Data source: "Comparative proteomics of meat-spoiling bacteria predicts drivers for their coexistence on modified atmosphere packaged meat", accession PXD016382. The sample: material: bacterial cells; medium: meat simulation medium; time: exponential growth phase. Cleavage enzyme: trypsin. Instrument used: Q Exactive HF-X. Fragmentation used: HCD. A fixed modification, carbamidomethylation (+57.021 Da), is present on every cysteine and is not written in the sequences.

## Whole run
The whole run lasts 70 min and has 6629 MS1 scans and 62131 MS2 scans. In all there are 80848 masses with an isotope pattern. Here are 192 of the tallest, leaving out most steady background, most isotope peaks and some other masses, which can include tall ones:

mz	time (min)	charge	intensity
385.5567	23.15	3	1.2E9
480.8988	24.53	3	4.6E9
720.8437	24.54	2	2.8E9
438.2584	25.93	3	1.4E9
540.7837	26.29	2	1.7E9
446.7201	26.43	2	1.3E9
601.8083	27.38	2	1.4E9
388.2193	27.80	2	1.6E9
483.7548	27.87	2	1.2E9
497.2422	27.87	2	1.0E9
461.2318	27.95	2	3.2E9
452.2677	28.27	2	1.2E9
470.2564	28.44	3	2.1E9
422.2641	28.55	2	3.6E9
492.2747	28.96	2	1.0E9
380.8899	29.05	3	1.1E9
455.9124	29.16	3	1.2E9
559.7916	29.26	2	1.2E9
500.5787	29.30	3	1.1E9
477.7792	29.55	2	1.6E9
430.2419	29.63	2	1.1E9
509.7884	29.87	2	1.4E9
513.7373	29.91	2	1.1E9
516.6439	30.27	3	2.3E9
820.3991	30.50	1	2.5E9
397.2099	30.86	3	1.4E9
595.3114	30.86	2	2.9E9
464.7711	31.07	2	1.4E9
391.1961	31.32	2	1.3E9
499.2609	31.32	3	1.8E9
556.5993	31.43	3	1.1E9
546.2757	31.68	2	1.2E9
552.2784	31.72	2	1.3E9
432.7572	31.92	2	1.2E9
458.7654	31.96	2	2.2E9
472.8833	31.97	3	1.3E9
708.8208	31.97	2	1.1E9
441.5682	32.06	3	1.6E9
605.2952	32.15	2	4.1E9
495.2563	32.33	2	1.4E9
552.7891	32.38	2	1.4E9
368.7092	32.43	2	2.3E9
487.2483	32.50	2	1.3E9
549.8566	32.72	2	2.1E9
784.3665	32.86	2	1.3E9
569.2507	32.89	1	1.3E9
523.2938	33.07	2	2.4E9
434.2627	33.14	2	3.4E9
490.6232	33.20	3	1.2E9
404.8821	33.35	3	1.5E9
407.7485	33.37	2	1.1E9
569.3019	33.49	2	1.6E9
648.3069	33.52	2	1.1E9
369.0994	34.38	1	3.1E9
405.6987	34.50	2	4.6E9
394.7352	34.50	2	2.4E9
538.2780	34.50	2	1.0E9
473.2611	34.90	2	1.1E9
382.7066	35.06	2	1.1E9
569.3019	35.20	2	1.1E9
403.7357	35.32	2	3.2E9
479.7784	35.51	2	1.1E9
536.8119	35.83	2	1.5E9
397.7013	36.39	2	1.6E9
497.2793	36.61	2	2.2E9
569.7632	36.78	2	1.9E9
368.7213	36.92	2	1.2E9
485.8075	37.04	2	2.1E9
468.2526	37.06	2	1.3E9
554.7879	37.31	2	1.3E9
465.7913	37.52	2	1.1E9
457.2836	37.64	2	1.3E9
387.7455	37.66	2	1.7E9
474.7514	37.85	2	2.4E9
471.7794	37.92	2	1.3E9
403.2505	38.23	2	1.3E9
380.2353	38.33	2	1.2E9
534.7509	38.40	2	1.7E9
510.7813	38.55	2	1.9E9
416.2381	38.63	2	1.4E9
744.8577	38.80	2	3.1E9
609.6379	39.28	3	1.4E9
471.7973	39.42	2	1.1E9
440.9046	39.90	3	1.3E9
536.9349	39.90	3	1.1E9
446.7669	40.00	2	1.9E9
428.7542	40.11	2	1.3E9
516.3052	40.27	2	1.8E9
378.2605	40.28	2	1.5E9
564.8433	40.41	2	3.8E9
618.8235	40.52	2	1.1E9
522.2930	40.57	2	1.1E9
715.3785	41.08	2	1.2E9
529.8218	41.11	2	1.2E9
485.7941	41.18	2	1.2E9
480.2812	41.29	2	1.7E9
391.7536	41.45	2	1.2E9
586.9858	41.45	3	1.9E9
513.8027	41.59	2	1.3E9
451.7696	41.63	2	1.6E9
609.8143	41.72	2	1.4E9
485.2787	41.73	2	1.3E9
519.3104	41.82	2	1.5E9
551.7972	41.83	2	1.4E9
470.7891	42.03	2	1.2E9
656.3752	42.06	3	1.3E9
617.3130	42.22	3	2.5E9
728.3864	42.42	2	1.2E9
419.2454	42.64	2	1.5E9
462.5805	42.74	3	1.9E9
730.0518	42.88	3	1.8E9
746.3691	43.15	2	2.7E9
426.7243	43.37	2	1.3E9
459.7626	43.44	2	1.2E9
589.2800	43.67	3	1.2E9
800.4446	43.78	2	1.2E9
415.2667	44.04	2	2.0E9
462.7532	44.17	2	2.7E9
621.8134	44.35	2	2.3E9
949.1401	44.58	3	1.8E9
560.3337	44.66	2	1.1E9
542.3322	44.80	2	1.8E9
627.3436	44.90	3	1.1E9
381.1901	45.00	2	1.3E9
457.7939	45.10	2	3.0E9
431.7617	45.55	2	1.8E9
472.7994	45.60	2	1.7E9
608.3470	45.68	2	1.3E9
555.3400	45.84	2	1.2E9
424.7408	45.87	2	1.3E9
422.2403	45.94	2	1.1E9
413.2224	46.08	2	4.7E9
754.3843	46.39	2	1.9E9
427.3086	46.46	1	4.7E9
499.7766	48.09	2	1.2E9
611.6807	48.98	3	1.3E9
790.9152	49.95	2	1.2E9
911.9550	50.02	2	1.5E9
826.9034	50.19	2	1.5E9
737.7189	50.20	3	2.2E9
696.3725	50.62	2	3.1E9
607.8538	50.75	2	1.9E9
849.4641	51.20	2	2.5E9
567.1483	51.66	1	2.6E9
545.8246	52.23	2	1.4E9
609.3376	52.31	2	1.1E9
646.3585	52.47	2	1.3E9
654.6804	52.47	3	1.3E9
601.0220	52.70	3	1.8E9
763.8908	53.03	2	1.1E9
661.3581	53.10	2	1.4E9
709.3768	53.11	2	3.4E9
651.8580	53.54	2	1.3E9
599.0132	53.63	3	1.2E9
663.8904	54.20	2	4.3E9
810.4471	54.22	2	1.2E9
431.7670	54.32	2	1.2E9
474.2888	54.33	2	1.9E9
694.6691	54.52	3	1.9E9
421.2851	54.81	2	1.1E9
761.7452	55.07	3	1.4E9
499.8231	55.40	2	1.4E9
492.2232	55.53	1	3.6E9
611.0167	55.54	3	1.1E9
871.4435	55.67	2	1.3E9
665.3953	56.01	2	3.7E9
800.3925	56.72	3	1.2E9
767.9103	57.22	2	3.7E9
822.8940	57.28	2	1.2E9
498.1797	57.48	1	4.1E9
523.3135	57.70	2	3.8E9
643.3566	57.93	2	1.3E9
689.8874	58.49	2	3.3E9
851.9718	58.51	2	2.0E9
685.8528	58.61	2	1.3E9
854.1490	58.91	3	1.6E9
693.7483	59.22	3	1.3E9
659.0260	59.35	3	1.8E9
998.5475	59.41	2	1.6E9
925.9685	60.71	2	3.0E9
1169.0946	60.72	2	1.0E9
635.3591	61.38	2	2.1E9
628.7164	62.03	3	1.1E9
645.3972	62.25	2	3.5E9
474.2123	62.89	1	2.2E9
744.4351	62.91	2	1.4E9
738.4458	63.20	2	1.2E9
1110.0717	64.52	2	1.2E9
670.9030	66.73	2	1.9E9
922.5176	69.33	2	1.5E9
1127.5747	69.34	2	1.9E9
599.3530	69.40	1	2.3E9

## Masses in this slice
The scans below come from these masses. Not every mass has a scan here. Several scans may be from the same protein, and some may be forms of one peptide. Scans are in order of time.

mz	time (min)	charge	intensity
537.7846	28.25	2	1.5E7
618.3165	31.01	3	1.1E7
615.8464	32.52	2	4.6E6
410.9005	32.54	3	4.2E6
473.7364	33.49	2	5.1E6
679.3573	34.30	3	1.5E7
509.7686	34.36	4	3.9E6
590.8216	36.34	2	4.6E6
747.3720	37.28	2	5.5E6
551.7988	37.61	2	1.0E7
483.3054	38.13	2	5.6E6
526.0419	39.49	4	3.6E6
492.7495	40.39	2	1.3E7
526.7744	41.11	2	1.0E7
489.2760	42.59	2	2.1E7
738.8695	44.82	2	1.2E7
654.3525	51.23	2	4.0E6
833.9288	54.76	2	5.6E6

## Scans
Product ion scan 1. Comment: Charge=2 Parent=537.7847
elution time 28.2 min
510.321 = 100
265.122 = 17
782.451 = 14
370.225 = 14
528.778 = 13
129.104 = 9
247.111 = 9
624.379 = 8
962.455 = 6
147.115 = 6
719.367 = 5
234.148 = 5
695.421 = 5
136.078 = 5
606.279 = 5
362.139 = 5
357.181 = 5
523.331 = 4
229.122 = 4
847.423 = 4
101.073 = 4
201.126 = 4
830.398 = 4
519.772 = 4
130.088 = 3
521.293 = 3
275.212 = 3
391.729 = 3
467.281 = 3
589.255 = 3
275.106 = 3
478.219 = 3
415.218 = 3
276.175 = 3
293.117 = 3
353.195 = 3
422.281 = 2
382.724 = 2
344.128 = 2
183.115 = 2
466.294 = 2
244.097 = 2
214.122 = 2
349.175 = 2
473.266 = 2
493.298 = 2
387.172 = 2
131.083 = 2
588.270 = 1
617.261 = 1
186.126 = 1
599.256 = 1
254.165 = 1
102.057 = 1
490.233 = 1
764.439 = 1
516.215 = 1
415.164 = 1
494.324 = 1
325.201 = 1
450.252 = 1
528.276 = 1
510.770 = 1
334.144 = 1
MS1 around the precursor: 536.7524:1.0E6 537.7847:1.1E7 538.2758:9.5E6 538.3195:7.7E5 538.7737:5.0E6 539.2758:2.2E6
Annotation: 147.115 (y1 +K), 275.212 (y2 +K), 422.281 (y3 +F), 523.331 (y4 +T), 624.379 (y5 +T), 695.421 (y6 +A), 782.451 (y7 +S), 391.729 (y7 2+), 473.266 (y8 2+ +Y), 293.117 (b2 +EY), 129.104 (y1-H2O), 130.088 (y1-NH3), 764.439 (y7-H2O), 382.724 (y7-H2O 2+), 275.106 (b2-H2O), 362.139 (b3-H2O), 102.057 (a1), 265.122 (a2), 528.778 (precursor-H2O 2+), 136.078 (imm Y)
Assignment: EYSATTFKK (0.99)
Protein: DNA topoisomerase 1 (topA, A0AAW9K402)
Probable second peptide in the scan: LDQLQEDSK [z=2] - 229.122 (b2), 234.148 (y2), 349.175 (y3), 357.181 (b3), 478.219 (y4), 606.279 (y5), 719.367 (y6), 847.423 (y7), 962.455 (y8)

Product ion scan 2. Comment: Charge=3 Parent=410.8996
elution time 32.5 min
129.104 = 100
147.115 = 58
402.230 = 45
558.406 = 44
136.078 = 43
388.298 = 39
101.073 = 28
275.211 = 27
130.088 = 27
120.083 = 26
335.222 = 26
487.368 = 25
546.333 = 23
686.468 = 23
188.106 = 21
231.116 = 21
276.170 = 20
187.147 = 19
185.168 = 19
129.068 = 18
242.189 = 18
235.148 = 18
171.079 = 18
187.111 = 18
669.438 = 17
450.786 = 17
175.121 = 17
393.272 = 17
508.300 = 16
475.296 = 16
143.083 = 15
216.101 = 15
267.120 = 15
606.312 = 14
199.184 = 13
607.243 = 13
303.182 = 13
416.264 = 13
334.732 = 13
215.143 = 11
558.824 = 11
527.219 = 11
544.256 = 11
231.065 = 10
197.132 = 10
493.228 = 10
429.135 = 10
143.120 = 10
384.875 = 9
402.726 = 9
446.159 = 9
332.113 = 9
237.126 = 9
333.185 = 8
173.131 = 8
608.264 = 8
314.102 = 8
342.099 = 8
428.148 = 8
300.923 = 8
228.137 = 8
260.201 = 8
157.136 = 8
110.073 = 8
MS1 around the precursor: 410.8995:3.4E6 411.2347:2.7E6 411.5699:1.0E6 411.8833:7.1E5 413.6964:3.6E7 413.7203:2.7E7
Annotation: 147.115 (y1 +K), 275.211 (y2 +K), 388.298 (y3 +I), 487.368 (y4 +V), 558.406 (y5 +A), 686.468 (y6 +Q), 393.272 (y7 2+ +V), 450.786 (y8 2+ +D), 508.300 (y9 2+ +D), 558.824 (y10 2+ +T), 216.101 (b2 +NT), 446.159 (b4 +DD), 129.104 (y1-H2O), 130.088 (y1-NH3), 669.438 (y6-NH3), 335.222 (y6-NH3 2+), 314.102 (b3-NH3), 428.148 (b4-H2O), 429.135 (b4-NH3), 527.219 (b5-H2O), 188.106 (a2), 332.113 (TDD internal), 101.073 (imm Q)
Assignment: NTDDVQAVIKK (0.99)
Protein: DNA topoisomerase 1 (topA, A0AAW9K402)

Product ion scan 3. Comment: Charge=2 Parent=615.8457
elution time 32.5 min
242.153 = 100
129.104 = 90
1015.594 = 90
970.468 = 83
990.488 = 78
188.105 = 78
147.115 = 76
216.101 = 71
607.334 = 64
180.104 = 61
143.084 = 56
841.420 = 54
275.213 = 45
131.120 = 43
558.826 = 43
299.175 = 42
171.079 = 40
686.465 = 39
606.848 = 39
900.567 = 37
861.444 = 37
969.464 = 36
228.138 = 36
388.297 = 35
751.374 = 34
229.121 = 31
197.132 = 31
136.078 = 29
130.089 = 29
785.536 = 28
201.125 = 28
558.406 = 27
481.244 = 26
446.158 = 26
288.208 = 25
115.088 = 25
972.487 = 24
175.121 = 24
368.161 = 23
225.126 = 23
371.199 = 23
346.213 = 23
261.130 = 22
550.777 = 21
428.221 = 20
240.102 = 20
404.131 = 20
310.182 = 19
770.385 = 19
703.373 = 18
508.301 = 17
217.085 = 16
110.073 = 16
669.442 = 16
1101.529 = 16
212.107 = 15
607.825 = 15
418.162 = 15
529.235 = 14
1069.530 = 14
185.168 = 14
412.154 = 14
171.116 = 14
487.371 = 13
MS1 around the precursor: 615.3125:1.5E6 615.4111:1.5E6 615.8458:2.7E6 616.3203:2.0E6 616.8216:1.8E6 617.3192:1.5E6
The same neutral mass as scan 2, at another charge and at about the same time. The peaks in common include scan 2's y1, y2, y3, y4, y5, y6, y9 2+ and y10 2+.
Annotation: 147.115 (y1 +K), 275.213 (y2 +K), 388.297 (y3 +I), 487.371 (y4 +V), 558.406 (y5 +A), 686.465 (y6 +Q), 785.536 (y7 +V), 900.567 (y8 +D), 1015.594 (y9 +D), 508.301 (y9 2+), 558.826 (y10 2+ +T), 216.101 (b2 +NT), 446.158 (b4 +DD), 129.104 (y1-H2O), 130.089 (y1-NH3), 669.442 (y6-NH3), 188.105 (a2), 418.162 (a4), 606.848 (precursor-H2O 2+), 607.334 (precursor-NH3 2+), 299.175 (VQA internal)
Assignment: NTDDVQAVIKK (0.99)
Protein: DNA topoisomerase 1 (topA, A0AAW9K402)
Probable second peptide in the scan: LQESADELAQK [z=2] - 242.153 (b2), 346.213 (y3), 371.199 (b3), 703.373 (y6), 861.444 (y8), 990.488 (y9)

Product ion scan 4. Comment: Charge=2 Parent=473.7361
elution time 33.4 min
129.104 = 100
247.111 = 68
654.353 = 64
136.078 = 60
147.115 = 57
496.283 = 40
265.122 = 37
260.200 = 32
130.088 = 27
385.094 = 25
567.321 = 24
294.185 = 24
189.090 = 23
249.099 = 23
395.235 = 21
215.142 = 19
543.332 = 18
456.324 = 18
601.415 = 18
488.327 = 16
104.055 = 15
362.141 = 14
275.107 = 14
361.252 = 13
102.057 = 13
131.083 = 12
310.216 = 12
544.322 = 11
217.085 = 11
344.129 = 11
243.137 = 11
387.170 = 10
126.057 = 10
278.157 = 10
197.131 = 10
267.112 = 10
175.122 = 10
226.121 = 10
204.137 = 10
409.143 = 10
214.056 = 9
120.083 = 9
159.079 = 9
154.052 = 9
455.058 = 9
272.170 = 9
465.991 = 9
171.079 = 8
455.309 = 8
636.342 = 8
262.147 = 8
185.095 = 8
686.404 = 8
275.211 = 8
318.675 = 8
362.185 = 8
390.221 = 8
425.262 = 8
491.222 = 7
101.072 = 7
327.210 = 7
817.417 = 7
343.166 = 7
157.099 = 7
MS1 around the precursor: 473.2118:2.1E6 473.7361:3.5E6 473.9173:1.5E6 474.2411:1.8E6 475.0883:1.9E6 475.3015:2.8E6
Against scan 1, this peptide measures about 128.10 Da lighter. Recurring here: that scan's y1. Shifted by that mass: that scan's y3 to 294.185 (y2 here), y4 to 395.235 (y3 here), y5 to 496.283 (y4 here), y6 to 567.321 (y5 here), y7 to 654.353 (y6 here).
Annotation: 147.115 (y1 +K), 294.185 (y2 +F), 395.235 (y3 +T), 496.283 (y4 +T), 567.321 (y5 +A), 654.353 (y6 +S), 817.417 (y7 +Y), 129.104 (y1-H2O), 130.088 (y1-NH3), 636.342 (y6-H2O), 318.675 (y6-H2O 2+), 275.107 (b2-H2O), 362.141 (b3-H2O), 102.057 (a1), 265.122 (a2), 120.083 (imm F), 136.078 (imm Y)
Assignment: EYSATTFK (0.99)
Protein: DNA topoisomerase 1 (topA, A0AAW9K402)

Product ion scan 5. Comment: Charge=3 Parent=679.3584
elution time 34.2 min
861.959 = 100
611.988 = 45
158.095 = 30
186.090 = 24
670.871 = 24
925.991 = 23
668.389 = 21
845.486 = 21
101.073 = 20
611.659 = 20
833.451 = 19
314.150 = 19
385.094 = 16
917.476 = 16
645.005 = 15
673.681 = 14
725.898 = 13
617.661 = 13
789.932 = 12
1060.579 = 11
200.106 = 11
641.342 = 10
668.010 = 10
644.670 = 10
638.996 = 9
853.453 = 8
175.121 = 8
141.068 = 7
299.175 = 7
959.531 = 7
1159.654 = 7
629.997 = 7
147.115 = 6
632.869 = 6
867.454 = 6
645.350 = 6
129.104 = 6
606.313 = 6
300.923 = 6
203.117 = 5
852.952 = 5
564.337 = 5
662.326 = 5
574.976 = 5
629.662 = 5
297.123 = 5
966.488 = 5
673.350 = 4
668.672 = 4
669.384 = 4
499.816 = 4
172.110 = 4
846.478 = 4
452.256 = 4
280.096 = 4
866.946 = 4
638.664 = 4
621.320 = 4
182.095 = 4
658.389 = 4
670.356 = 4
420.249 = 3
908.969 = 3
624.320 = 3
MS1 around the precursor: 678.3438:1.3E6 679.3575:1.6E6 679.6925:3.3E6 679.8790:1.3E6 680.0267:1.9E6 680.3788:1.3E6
Annotation: 175.121 (y1 +R), 499.816 (y9 2+), 564.337 (y10 2+ +E), 632.869 (y11 2+ +H), 668.389 (y12 2+ +A), 725.898 (y13 2+ +D), 789.932 (y14 2+ +Q), 833.451 (y15 2+ +S), 861.959 (y16 2+ +G), 574.976 (y16 3+), 925.991 (y17 2+ +Q), 617.661 (y17 3+), 641.342 (y18 3+ +A), 186.090 (b2 +NA), 314.150 (b3 +Q), 852.952 (y16-H2O 2+), 853.453 (y16-NH3 2+), 917.476 (y17-NH3 2+), 297.123 (b3-NH3), 158.095 (a2), 673.350 (precursor-H2O 3+), 673.681 (precursor-NH3 3+), 101.073 (imm Q)
Assignment: NAQGSQDAHEAIRPSSVLR (0.99)
Protein: DNA topoisomerase 1 (topA, A0AAW9K402)
Probable second peptide in the scan: QAVTNPNTISSVK [z=2] - 147.115 (y1), 200.106 (b2), 299.175 (b3), 420.249 (y4), 845.486 (y8), 959.531 (y9), 1060.579 (y10), 1159.654 (y11)

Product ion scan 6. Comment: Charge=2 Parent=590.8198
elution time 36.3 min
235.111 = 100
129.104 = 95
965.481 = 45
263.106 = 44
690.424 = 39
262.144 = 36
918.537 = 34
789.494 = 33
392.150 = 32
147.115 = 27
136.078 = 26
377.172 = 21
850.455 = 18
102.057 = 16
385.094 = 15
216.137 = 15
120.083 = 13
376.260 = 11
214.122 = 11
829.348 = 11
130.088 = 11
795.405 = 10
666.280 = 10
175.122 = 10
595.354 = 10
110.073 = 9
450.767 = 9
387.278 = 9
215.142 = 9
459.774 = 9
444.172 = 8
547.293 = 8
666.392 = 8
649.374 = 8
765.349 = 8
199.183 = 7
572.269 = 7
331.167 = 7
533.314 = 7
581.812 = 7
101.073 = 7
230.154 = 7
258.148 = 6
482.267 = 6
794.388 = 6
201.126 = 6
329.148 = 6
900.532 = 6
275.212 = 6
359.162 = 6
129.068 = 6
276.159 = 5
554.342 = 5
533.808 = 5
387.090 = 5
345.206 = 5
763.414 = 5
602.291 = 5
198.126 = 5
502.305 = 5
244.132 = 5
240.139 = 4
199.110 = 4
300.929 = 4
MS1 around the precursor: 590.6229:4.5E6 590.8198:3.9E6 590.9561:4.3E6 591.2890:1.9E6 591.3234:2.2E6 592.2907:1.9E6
Annotation: 147.115 (y1 +K), 275.212 (y2 +K), 376.260 (y3 +T), 690.424 (y6 +TNV), 789.494 (y7 +V), 918.537 (y8 +E), 459.774 (y8 2+), 263.106 (b2 +DF), 392.150 (b3 +E), 129.104 (y1-H2O), 130.088 (y1-NH3), 900.532 (y8-H2O), 450.767 (y8-H2O 2+), 235.111 (a2), 581.812 (precursor-H2O 2+), 201.126 (VT internal), 214.122 (NV internal), 230.154 (TK internal), 102.057 (imm E), 120.083 (imm F)
Assignment: DFEVTNVTKK (0.99)
Protein: DNA topoisomerase 1 (topA, A0AAW9K402)
Probable second peptide in the scan: SKDSNFDIVR [z=2] - 175.122 (y1), 216.137 (b2), 331.167 (b3), 387.278 (y3), 502.305 (y4), 649.374 (y5), 850.455 (y7), 965.481 (y8)

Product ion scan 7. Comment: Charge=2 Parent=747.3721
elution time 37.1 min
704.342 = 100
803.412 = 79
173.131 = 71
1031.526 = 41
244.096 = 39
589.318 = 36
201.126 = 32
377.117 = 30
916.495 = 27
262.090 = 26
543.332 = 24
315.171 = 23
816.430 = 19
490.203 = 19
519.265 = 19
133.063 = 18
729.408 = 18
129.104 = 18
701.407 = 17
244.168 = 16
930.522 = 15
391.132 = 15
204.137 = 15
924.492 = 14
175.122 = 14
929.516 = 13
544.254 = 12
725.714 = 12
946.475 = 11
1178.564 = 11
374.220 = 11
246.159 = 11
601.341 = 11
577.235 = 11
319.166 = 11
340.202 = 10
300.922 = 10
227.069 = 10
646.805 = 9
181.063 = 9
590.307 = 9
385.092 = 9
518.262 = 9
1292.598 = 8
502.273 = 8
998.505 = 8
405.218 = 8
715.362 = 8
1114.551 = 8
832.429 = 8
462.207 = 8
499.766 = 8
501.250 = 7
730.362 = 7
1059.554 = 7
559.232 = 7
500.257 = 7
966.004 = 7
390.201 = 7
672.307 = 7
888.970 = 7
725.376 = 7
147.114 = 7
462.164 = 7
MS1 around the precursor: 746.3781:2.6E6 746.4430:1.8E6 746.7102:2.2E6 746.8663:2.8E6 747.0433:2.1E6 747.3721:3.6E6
Annotation: 175.122 (y1 +R), 246.159 (y2 +A), 374.220 (y3 +Q), 589.318 (y5 +SQ), 704.342 (y6 +D), 803.412 (y7 +V), 916.495 (y8 +L), 1031.526 (y9 +D), 1178.564 (y10 +M[+15.9949]), 1292.598 (y11 +N), 646.805 (y11 2+), 201.126 (b2 +SI), 315.171 (b3 +N), 462.207 (b4 +M[+15.9949]), 577.235 (b5 +D), 559.232 (b5-H2O), 672.307 (b6-H2O), 173.131 (a2), 262.090 (NM[+15.9949] internal), 377.117 (NM[+15.9949]D internal), 490.203 (INM[+15.9949]D internal)
Assignment: SINM[+15.9949]DLVDSQQAR as its M+1 isotope (0.99)
Protein: DNA topoisomerase 1 (topA, A0AAW9K402)

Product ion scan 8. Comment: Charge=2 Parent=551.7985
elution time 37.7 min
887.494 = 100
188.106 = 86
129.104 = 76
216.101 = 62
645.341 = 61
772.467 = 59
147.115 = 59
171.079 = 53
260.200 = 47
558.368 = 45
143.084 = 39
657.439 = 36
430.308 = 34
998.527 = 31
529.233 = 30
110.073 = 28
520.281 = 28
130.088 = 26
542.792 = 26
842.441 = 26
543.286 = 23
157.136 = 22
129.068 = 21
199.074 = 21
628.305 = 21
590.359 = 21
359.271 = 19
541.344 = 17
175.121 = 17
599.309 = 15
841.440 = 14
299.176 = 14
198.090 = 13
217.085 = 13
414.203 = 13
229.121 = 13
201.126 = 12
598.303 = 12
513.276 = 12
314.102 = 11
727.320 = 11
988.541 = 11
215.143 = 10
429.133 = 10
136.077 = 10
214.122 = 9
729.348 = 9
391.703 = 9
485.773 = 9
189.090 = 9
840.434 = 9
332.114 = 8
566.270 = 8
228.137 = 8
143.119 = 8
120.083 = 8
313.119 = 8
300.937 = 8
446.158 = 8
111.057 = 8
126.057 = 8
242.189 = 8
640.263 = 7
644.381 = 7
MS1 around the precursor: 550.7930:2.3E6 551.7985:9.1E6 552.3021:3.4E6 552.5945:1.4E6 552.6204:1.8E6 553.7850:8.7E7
Against scan 3, the neutral mass is about 128.09 Da lighter. Shared peaks include that scan's b2, b4 and y1. Shifted by that mass: scan 3's y3 to 260.200 (y2 here), y4 to 359.271 (y3 here), y5 to 430.308 (y4 here), y6 to 558.368 (y5 here), y7 to 657.439 (y6 here).
Annotation: 147.115 (y1 +K), 260.200 (y2 +I), 359.271 (y3 +V), 430.308 (y4 +A), 558.368 (y5 +Q), 657.439 (y6 +V), 772.467 (y7 +D), 887.494 (y8 +D), 988.541 (y9 +T), 216.101 (b2 +NT), 446.158 (b4 +DD), 129.104 (y1-H2O), 130.088 (y1-NH3), 242.189 (y2-H2O), 541.344 (y5-NH3), 485.773 (y9-H2O 2+), 198.090 (b2-H2O), 199.074 (b2-NH3), 313.119 (b3-H2O), 314.102 (b3-NH3), 429.133 (b4-NH3), 188.106 (a2), 542.792 (precursor-H2O 2+), 543.286 (precursor-NH3 2+), 189.090 (TD-CO internal), 217.085 (TD internal), 228.137 (VQ internal), 299.176 (VQA internal), 332.114 (TDD internal), 414.203 (DVQA internal)
Assignment: NTDDVQAVIK (0.99)
Protein: DNA topoisomerase 1 (topA, A0AAW9K402)

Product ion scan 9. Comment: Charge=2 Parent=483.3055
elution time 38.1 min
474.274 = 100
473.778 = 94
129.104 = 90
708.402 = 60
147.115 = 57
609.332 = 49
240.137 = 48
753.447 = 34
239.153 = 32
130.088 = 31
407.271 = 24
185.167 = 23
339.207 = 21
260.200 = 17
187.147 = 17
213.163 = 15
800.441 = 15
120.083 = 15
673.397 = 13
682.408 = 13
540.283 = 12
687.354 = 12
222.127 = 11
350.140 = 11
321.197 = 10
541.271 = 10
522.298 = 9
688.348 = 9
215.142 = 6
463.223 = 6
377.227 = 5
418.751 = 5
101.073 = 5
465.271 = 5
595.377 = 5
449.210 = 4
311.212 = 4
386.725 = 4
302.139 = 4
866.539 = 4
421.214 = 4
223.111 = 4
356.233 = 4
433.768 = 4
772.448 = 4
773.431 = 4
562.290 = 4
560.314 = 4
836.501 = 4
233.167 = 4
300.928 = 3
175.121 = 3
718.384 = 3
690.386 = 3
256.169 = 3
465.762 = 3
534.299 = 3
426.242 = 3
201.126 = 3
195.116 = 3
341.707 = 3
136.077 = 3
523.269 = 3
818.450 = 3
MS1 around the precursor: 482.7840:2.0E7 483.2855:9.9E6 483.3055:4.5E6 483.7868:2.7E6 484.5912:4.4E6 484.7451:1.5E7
Annotation: 175.121 (y1 +R), 595.377 (y5), 682.408 (y6 +S), 341.707 (y6 2+), 753.447 (y7 +A), 377.227 (y7 2+), 866.539 (y8 +L), 433.768 (y8 2+), 213.163 (b2 +VL), 185.167 (a2)
Assignment: VLASLGHIR (0.90)
Protein: DNA topoisomerase 1 (topA, A0AAW9K402)

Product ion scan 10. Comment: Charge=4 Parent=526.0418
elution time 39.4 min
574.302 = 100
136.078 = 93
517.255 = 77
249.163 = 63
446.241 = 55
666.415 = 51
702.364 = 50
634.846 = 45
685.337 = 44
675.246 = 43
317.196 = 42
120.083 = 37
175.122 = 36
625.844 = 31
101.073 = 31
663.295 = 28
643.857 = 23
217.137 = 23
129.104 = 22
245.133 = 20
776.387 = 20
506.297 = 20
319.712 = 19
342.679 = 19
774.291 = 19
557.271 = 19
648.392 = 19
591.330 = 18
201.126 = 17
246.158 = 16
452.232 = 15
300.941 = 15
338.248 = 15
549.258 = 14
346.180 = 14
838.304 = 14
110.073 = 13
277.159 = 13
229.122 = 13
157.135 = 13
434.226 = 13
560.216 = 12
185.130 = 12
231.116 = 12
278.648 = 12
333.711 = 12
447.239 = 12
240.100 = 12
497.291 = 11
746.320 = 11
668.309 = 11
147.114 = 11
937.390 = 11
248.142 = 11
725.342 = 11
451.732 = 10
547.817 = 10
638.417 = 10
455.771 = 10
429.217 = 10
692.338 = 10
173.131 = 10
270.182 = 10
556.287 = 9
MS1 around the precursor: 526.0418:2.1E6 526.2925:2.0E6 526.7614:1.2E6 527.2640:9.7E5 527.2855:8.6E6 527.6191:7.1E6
Annotation: 175.122 (y1 +R), 246.158 (y2 +A), 317.196 (y3 +A), 446.241 (y4 +E), 574.302 (y5 +Q), 702.364 (y6 +Q), 666.415 (b6), 333.711 (b6 2+), 455.771 (b8 2+ +PF), 506.297 (b9 2+ +T), 643.857 (b12 2+ +TSS), 429.217 (y4-NH3), 556.287 (y5-H2O), 557.271 (y5-NH3), 278.648 (y5-H2O 2+), 685.337 (y6-NH3), 342.679 (y6-H2O 2+), 497.291 (b9-H2O 2+), 547.817 (b10-H2O 2+), 591.330 (b11-H2O 2+), 634.846 (b12-H2O 2+), 638.417 (a6), 173.131 (SL-CO internal), 201.126 (SL internal), 217.137 (PF-CO internal), 245.133 (PF internal), 346.180 (PFT internal), 101.073 (imm Q), 120.083 (imm F)
Assignment: KRNPAVPFTTSSLQQEAAR (0.99)
Protein: DNA topoisomerase 1 (topA, A0AAW9K402)

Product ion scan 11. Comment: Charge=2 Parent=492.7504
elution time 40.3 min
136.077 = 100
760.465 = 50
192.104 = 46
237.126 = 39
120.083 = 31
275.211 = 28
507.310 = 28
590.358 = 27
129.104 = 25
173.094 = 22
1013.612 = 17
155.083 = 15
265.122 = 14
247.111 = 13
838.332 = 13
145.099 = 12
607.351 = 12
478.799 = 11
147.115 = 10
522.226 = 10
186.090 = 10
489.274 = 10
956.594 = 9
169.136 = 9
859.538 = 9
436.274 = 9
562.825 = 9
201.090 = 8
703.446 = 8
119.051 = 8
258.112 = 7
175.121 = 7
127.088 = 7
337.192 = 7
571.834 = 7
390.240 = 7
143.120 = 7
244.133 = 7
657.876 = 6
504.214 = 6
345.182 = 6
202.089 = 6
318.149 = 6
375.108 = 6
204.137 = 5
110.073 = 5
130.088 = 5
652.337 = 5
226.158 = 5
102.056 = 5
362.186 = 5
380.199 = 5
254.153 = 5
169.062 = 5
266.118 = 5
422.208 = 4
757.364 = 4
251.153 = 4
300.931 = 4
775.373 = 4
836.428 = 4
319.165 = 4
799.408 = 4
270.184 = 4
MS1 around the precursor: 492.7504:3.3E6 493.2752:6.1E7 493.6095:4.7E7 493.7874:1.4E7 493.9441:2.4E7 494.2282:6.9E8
Annotation: 147.115 (y1 +K), 204.137 (y2 +G), 319.165 (y3 +D), 489.274 (y5 +GI), 652.337 (y6 +Y), 799.408 (y7 +F), 186.090 (b2 +AN), 129.104 (y1-H2O), 130.088 (y1-NH3), 169.062 (b2-NH3), 120.083 (imm F), 136.077 (imm Y)
Assignment: ANFYGIDGK (0.99)
Protein: DNA topoisomerase 1 (topA, A0AAW9K402)
Probable second peptide in the scan: YTAEGPVGLVTDKK [z=3] - 265.122 (b2), 275.211 (y2), 390.240 (y3), 522.226 (b5), 590.358 (y5), 703.446 (y6), 760.465 (y7), 775.373 (b8), 859.538 (y8), 956.594 (y9), 1013.612 (y10)

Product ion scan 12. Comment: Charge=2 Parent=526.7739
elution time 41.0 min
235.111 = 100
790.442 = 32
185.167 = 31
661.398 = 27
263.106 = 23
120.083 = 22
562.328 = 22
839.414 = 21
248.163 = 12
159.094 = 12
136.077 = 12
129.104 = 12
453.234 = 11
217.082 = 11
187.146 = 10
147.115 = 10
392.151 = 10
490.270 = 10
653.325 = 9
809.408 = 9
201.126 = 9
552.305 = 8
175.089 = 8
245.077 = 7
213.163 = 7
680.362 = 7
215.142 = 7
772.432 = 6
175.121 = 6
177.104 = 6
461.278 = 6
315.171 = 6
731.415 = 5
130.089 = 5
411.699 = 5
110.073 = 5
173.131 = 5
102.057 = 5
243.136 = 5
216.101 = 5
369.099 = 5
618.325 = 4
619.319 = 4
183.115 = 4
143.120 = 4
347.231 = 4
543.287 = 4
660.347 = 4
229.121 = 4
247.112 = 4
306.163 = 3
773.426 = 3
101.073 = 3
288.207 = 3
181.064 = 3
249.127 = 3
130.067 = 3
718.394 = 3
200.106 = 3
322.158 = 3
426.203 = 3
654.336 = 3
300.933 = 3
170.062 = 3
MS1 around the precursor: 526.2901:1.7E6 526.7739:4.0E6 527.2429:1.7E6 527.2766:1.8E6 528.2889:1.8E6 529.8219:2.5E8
Relative to scan 6, the neutral mass is about 128.09 Da lighter. The peaks in common include that scan's b2, b3 and y1. Moved by the same mass: that scan's y3 to 248.163 (y2 here), y6 to 562.328 (y5 here), y7 to 661.398 (y6 here), y8 to 790.442 (y7 here).
Annotation: 147.115 (y1 +K), 248.163 (y2 +T), 347.231 (y3 +V), 461.278 (y4 +N), 562.328 (y5 +T), 661.398 (y6 +V), 790.442 (y7 +E), 263.106 (b2 +DF), 392.151 (b3 +E), 129.104 (y1-H2O), 130.089 (y1-NH3), 772.432 (y7-H2O), 235.111 (a2), 173.131 (VT-CO internal), 183.115 (VT-H2O internal), 201.126 (VT internal), 216.101 (TN internal), 229.121 (EV internal), 315.171 (VTN internal), 102.057 (imm E), 120.083 (imm F)
Assignment: DFEVTNVTK (0.99)
Protein: DNA topoisomerase 1 (topA, A0AAW9K402)

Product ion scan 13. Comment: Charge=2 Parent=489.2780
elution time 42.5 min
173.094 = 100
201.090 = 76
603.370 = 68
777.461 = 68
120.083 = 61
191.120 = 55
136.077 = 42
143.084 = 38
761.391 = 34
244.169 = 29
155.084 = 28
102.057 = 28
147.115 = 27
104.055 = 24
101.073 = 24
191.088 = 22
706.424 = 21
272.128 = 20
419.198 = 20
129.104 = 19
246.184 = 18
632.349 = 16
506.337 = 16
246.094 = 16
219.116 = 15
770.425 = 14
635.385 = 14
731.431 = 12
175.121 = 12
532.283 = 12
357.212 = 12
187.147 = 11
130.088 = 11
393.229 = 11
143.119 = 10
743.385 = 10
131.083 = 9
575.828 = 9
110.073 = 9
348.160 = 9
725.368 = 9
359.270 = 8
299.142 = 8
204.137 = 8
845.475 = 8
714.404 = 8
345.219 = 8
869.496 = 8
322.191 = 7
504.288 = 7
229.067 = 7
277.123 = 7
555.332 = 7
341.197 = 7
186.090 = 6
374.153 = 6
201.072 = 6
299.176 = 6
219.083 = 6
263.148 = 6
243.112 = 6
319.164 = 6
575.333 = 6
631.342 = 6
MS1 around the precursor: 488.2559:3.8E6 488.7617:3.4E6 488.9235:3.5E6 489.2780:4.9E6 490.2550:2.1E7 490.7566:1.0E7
Annotation: 147.115 (y1 +K), 246.184 (y2 +V), 359.270 (y3 +I), 506.337 (y4 +F), 635.385 (y5 +E), 706.424 (y6 +A), 777.461 (y7 +A), 201.090 (b2 +AE), 272.128 (b3 +A), 129.104 (y1-H2O), 130.088 (y1-NH3), 173.094 (a2), 419.198 (AAEF internal), 102.057 (imm E), 120.083 (imm F)
Assignment: AEAAEFIVK (0.99)
Protein: DNA topoisomerase 1 (topA, A0AAW9K402)
Probable second peptide in the scan: AFETWTPK [z=2] - 219.116 (b2), 244.169 (y2), 345.219 (y3), 348.160 (b3), 632.349 (y5), 761.391 (y6)

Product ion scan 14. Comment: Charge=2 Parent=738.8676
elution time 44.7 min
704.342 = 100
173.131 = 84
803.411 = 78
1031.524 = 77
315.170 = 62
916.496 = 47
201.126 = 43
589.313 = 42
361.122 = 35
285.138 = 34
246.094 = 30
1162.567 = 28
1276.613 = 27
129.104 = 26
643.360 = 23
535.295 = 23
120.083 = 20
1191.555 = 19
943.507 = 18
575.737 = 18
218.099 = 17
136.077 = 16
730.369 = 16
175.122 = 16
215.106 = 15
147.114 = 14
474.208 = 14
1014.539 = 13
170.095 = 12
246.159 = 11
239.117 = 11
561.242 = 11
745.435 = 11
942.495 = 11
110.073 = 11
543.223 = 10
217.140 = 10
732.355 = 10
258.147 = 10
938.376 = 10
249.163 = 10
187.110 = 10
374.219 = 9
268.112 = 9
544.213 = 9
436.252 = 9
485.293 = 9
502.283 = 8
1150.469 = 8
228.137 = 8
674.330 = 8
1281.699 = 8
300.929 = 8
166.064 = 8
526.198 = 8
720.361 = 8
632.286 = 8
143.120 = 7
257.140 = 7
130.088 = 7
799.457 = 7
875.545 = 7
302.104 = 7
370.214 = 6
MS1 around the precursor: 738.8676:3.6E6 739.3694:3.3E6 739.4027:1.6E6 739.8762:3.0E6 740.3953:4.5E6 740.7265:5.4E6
Annotation: 175.122 (y1 +R), 246.159 (y2 +A), 374.219 (y3 +Q), 502.283 (y4 +Q), 589.313 (y5 +S), 704.342 (y6 +D), 803.411 (y7 +V), 916.496 (y8 +L), 1031.524 (y9 +D), 1162.567 (y10 +M), 1276.613 (y11 +N), 201.126 (b2 +SI), 315.170 (b3 +N), 561.242 (b5 +MD), 674.330 (b6 +L), 544.213 (b5-NH3), 173.131 (a2), 187.110 (VD-CO internal), 215.106 (VD internal), 218.099 (NM-CO internal), 228.137 (IN internal), 246.094 (NM internal), 361.122 (NMD internal), 474.208 (INMD internal)
Assignment: SINMDLVDSQQAR (0.99)
Protein: DNA topoisomerase 1 (topA, A0AAW9K402)
Probable second peptide in the scan: FGGGNILM[+15.9949]KPAVAGSGVSAGGPVR [z=3] - 485.293 (y5), 643.360 (y7), 799.457 (y9), 943.507 (y11), 1014.539 (y12), 1281.699 (y15)

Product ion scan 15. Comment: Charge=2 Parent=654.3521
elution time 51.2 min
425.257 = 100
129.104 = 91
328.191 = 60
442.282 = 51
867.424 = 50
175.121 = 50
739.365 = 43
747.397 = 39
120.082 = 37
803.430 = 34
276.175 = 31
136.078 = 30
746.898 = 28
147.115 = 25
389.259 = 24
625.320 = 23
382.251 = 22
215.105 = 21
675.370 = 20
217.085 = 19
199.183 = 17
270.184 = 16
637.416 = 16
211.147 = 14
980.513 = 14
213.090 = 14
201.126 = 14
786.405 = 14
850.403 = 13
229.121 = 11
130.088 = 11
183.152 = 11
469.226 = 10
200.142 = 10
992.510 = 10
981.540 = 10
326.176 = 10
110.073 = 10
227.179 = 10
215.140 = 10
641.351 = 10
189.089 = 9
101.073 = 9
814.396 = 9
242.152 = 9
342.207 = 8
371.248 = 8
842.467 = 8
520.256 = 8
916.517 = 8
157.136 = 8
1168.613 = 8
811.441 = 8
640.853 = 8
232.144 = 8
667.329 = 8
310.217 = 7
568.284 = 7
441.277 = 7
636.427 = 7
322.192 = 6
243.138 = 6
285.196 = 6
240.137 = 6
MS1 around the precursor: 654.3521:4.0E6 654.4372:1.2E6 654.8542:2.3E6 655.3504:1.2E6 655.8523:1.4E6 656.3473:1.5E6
Annotation: 175.121 (y1 +R), 322.192 (y2 +F), 469.226 (y3 +M[+15.9949]), 625.320 (y5 +GV), 739.365 (y6 +N), 867.424 (y7 +Q), 980.513 (y8 +L), 215.105 (b2 +VD), 328.191 (b3 +L), 441.277 (b4 +L), 675.370 (y6-CH4SO), 803.430 (y7-CH4SO), 850.403 (y7-NH3), 916.517 (y8-CH4SO), 342.207 (DLL internal), 101.073 (imm Q), 120.082 (imm F)
Assignment: VDLLQNGVM[+15.9949]FR (0.99)
Protein: DNA topoisomerase 1 (topA, A0AAW9K402)

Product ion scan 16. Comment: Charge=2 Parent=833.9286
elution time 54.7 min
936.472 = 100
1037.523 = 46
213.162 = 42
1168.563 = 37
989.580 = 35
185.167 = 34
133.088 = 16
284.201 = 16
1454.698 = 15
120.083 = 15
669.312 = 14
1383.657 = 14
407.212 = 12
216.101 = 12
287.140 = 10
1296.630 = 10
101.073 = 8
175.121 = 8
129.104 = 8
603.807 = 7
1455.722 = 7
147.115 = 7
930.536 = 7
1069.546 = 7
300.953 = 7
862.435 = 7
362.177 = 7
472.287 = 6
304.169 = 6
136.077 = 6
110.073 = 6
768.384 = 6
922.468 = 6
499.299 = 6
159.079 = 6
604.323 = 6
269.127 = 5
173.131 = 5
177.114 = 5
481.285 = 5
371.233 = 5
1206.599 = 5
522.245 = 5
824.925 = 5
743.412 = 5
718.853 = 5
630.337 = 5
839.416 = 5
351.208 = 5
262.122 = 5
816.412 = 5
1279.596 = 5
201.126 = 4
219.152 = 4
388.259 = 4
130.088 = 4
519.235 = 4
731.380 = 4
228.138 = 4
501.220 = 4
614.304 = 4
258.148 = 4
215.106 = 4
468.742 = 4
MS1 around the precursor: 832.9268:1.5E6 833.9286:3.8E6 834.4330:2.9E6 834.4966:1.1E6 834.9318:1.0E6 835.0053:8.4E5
Annotation: 175.121 (y1 +R), 407.212 (y3 +TM), 522.245 (y4 +D), 669.312 (y5 +F), 768.384 (y6 +V), 839.416 (y7 +A), 936.472 (y8 +P), 468.742 (y8 2+), 1037.523 (y9 +T), 1168.563 (y10 +M), 1296.630 (y11 +Q), 1383.657 (y12 +S), 1454.698 (y13 +A), 213.162 (b2 +LV), 284.201 (b3 +A), 371.233 (b4 +S), 630.337 (b6 +QM), 731.380 (b7 +T), 1279.596 (y11-NH3), 481.285 (b5-H2O), 185.167 (a2), 824.925 (precursor-H2O 2+), 159.079 (AS internal), 216.101 (SQ internal), 258.148 (VAS internal), 269.127 (ASQ-H2O internal), 287.140 (ASQ internal), 362.177 (VFD internal), 101.073 (imm Q), 120.083 (imm F)
Assignment: LVASQMTPAVFDTMR (0.99)
Protein: DNA topoisomerase 1 (topA, A0AAW9K402)

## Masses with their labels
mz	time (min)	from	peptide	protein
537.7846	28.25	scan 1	EYSATTFKK	topA
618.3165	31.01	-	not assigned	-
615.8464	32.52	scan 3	NTDDVQAVIKK	topA
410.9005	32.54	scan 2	NTDDVQAVIKK	topA
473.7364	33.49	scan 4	EYSATTFK	topA
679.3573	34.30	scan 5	NAQGSQDAHEAIRPSSVLR	topA
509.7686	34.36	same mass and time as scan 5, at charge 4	NAQGSQDAHEAIRPSSVLR	topA
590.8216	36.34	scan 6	DFEVTNVTKK	topA
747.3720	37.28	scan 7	SINM[+15.9949]DLVDSQQAR as its M+1 isotope	topA
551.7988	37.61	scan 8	NTDDVQAVIK	topA
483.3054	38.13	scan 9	VLASLGHIR	topA
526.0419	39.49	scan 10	KRNPAVPFTTSSLQQEAAR	topA
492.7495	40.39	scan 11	ANFYGIDGK	topA
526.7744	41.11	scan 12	DFEVTNVTK	topA
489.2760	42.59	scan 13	AEAAEFIVK	topA
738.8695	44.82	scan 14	SINMDLVDSQQAR	topA
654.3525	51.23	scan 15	VDLLQNGVM[+15.9949]FR	topA
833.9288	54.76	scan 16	LVASQMTPAVFDTMR	topA

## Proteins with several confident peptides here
- Scans 1, 2, 3, 4, 5, 6, 7, 8, 9, 10, 11, 12, 13, 14, 15 and 16: 14 peptides of DNA topoisomerase 1 (topA, A0AAW9K402). These scans cover residues 28-36, 128-140, 207-215, 221-231, 236-245, 248-266, 313-321, 326-334, 337-355 and 379-404 of its 692 residues.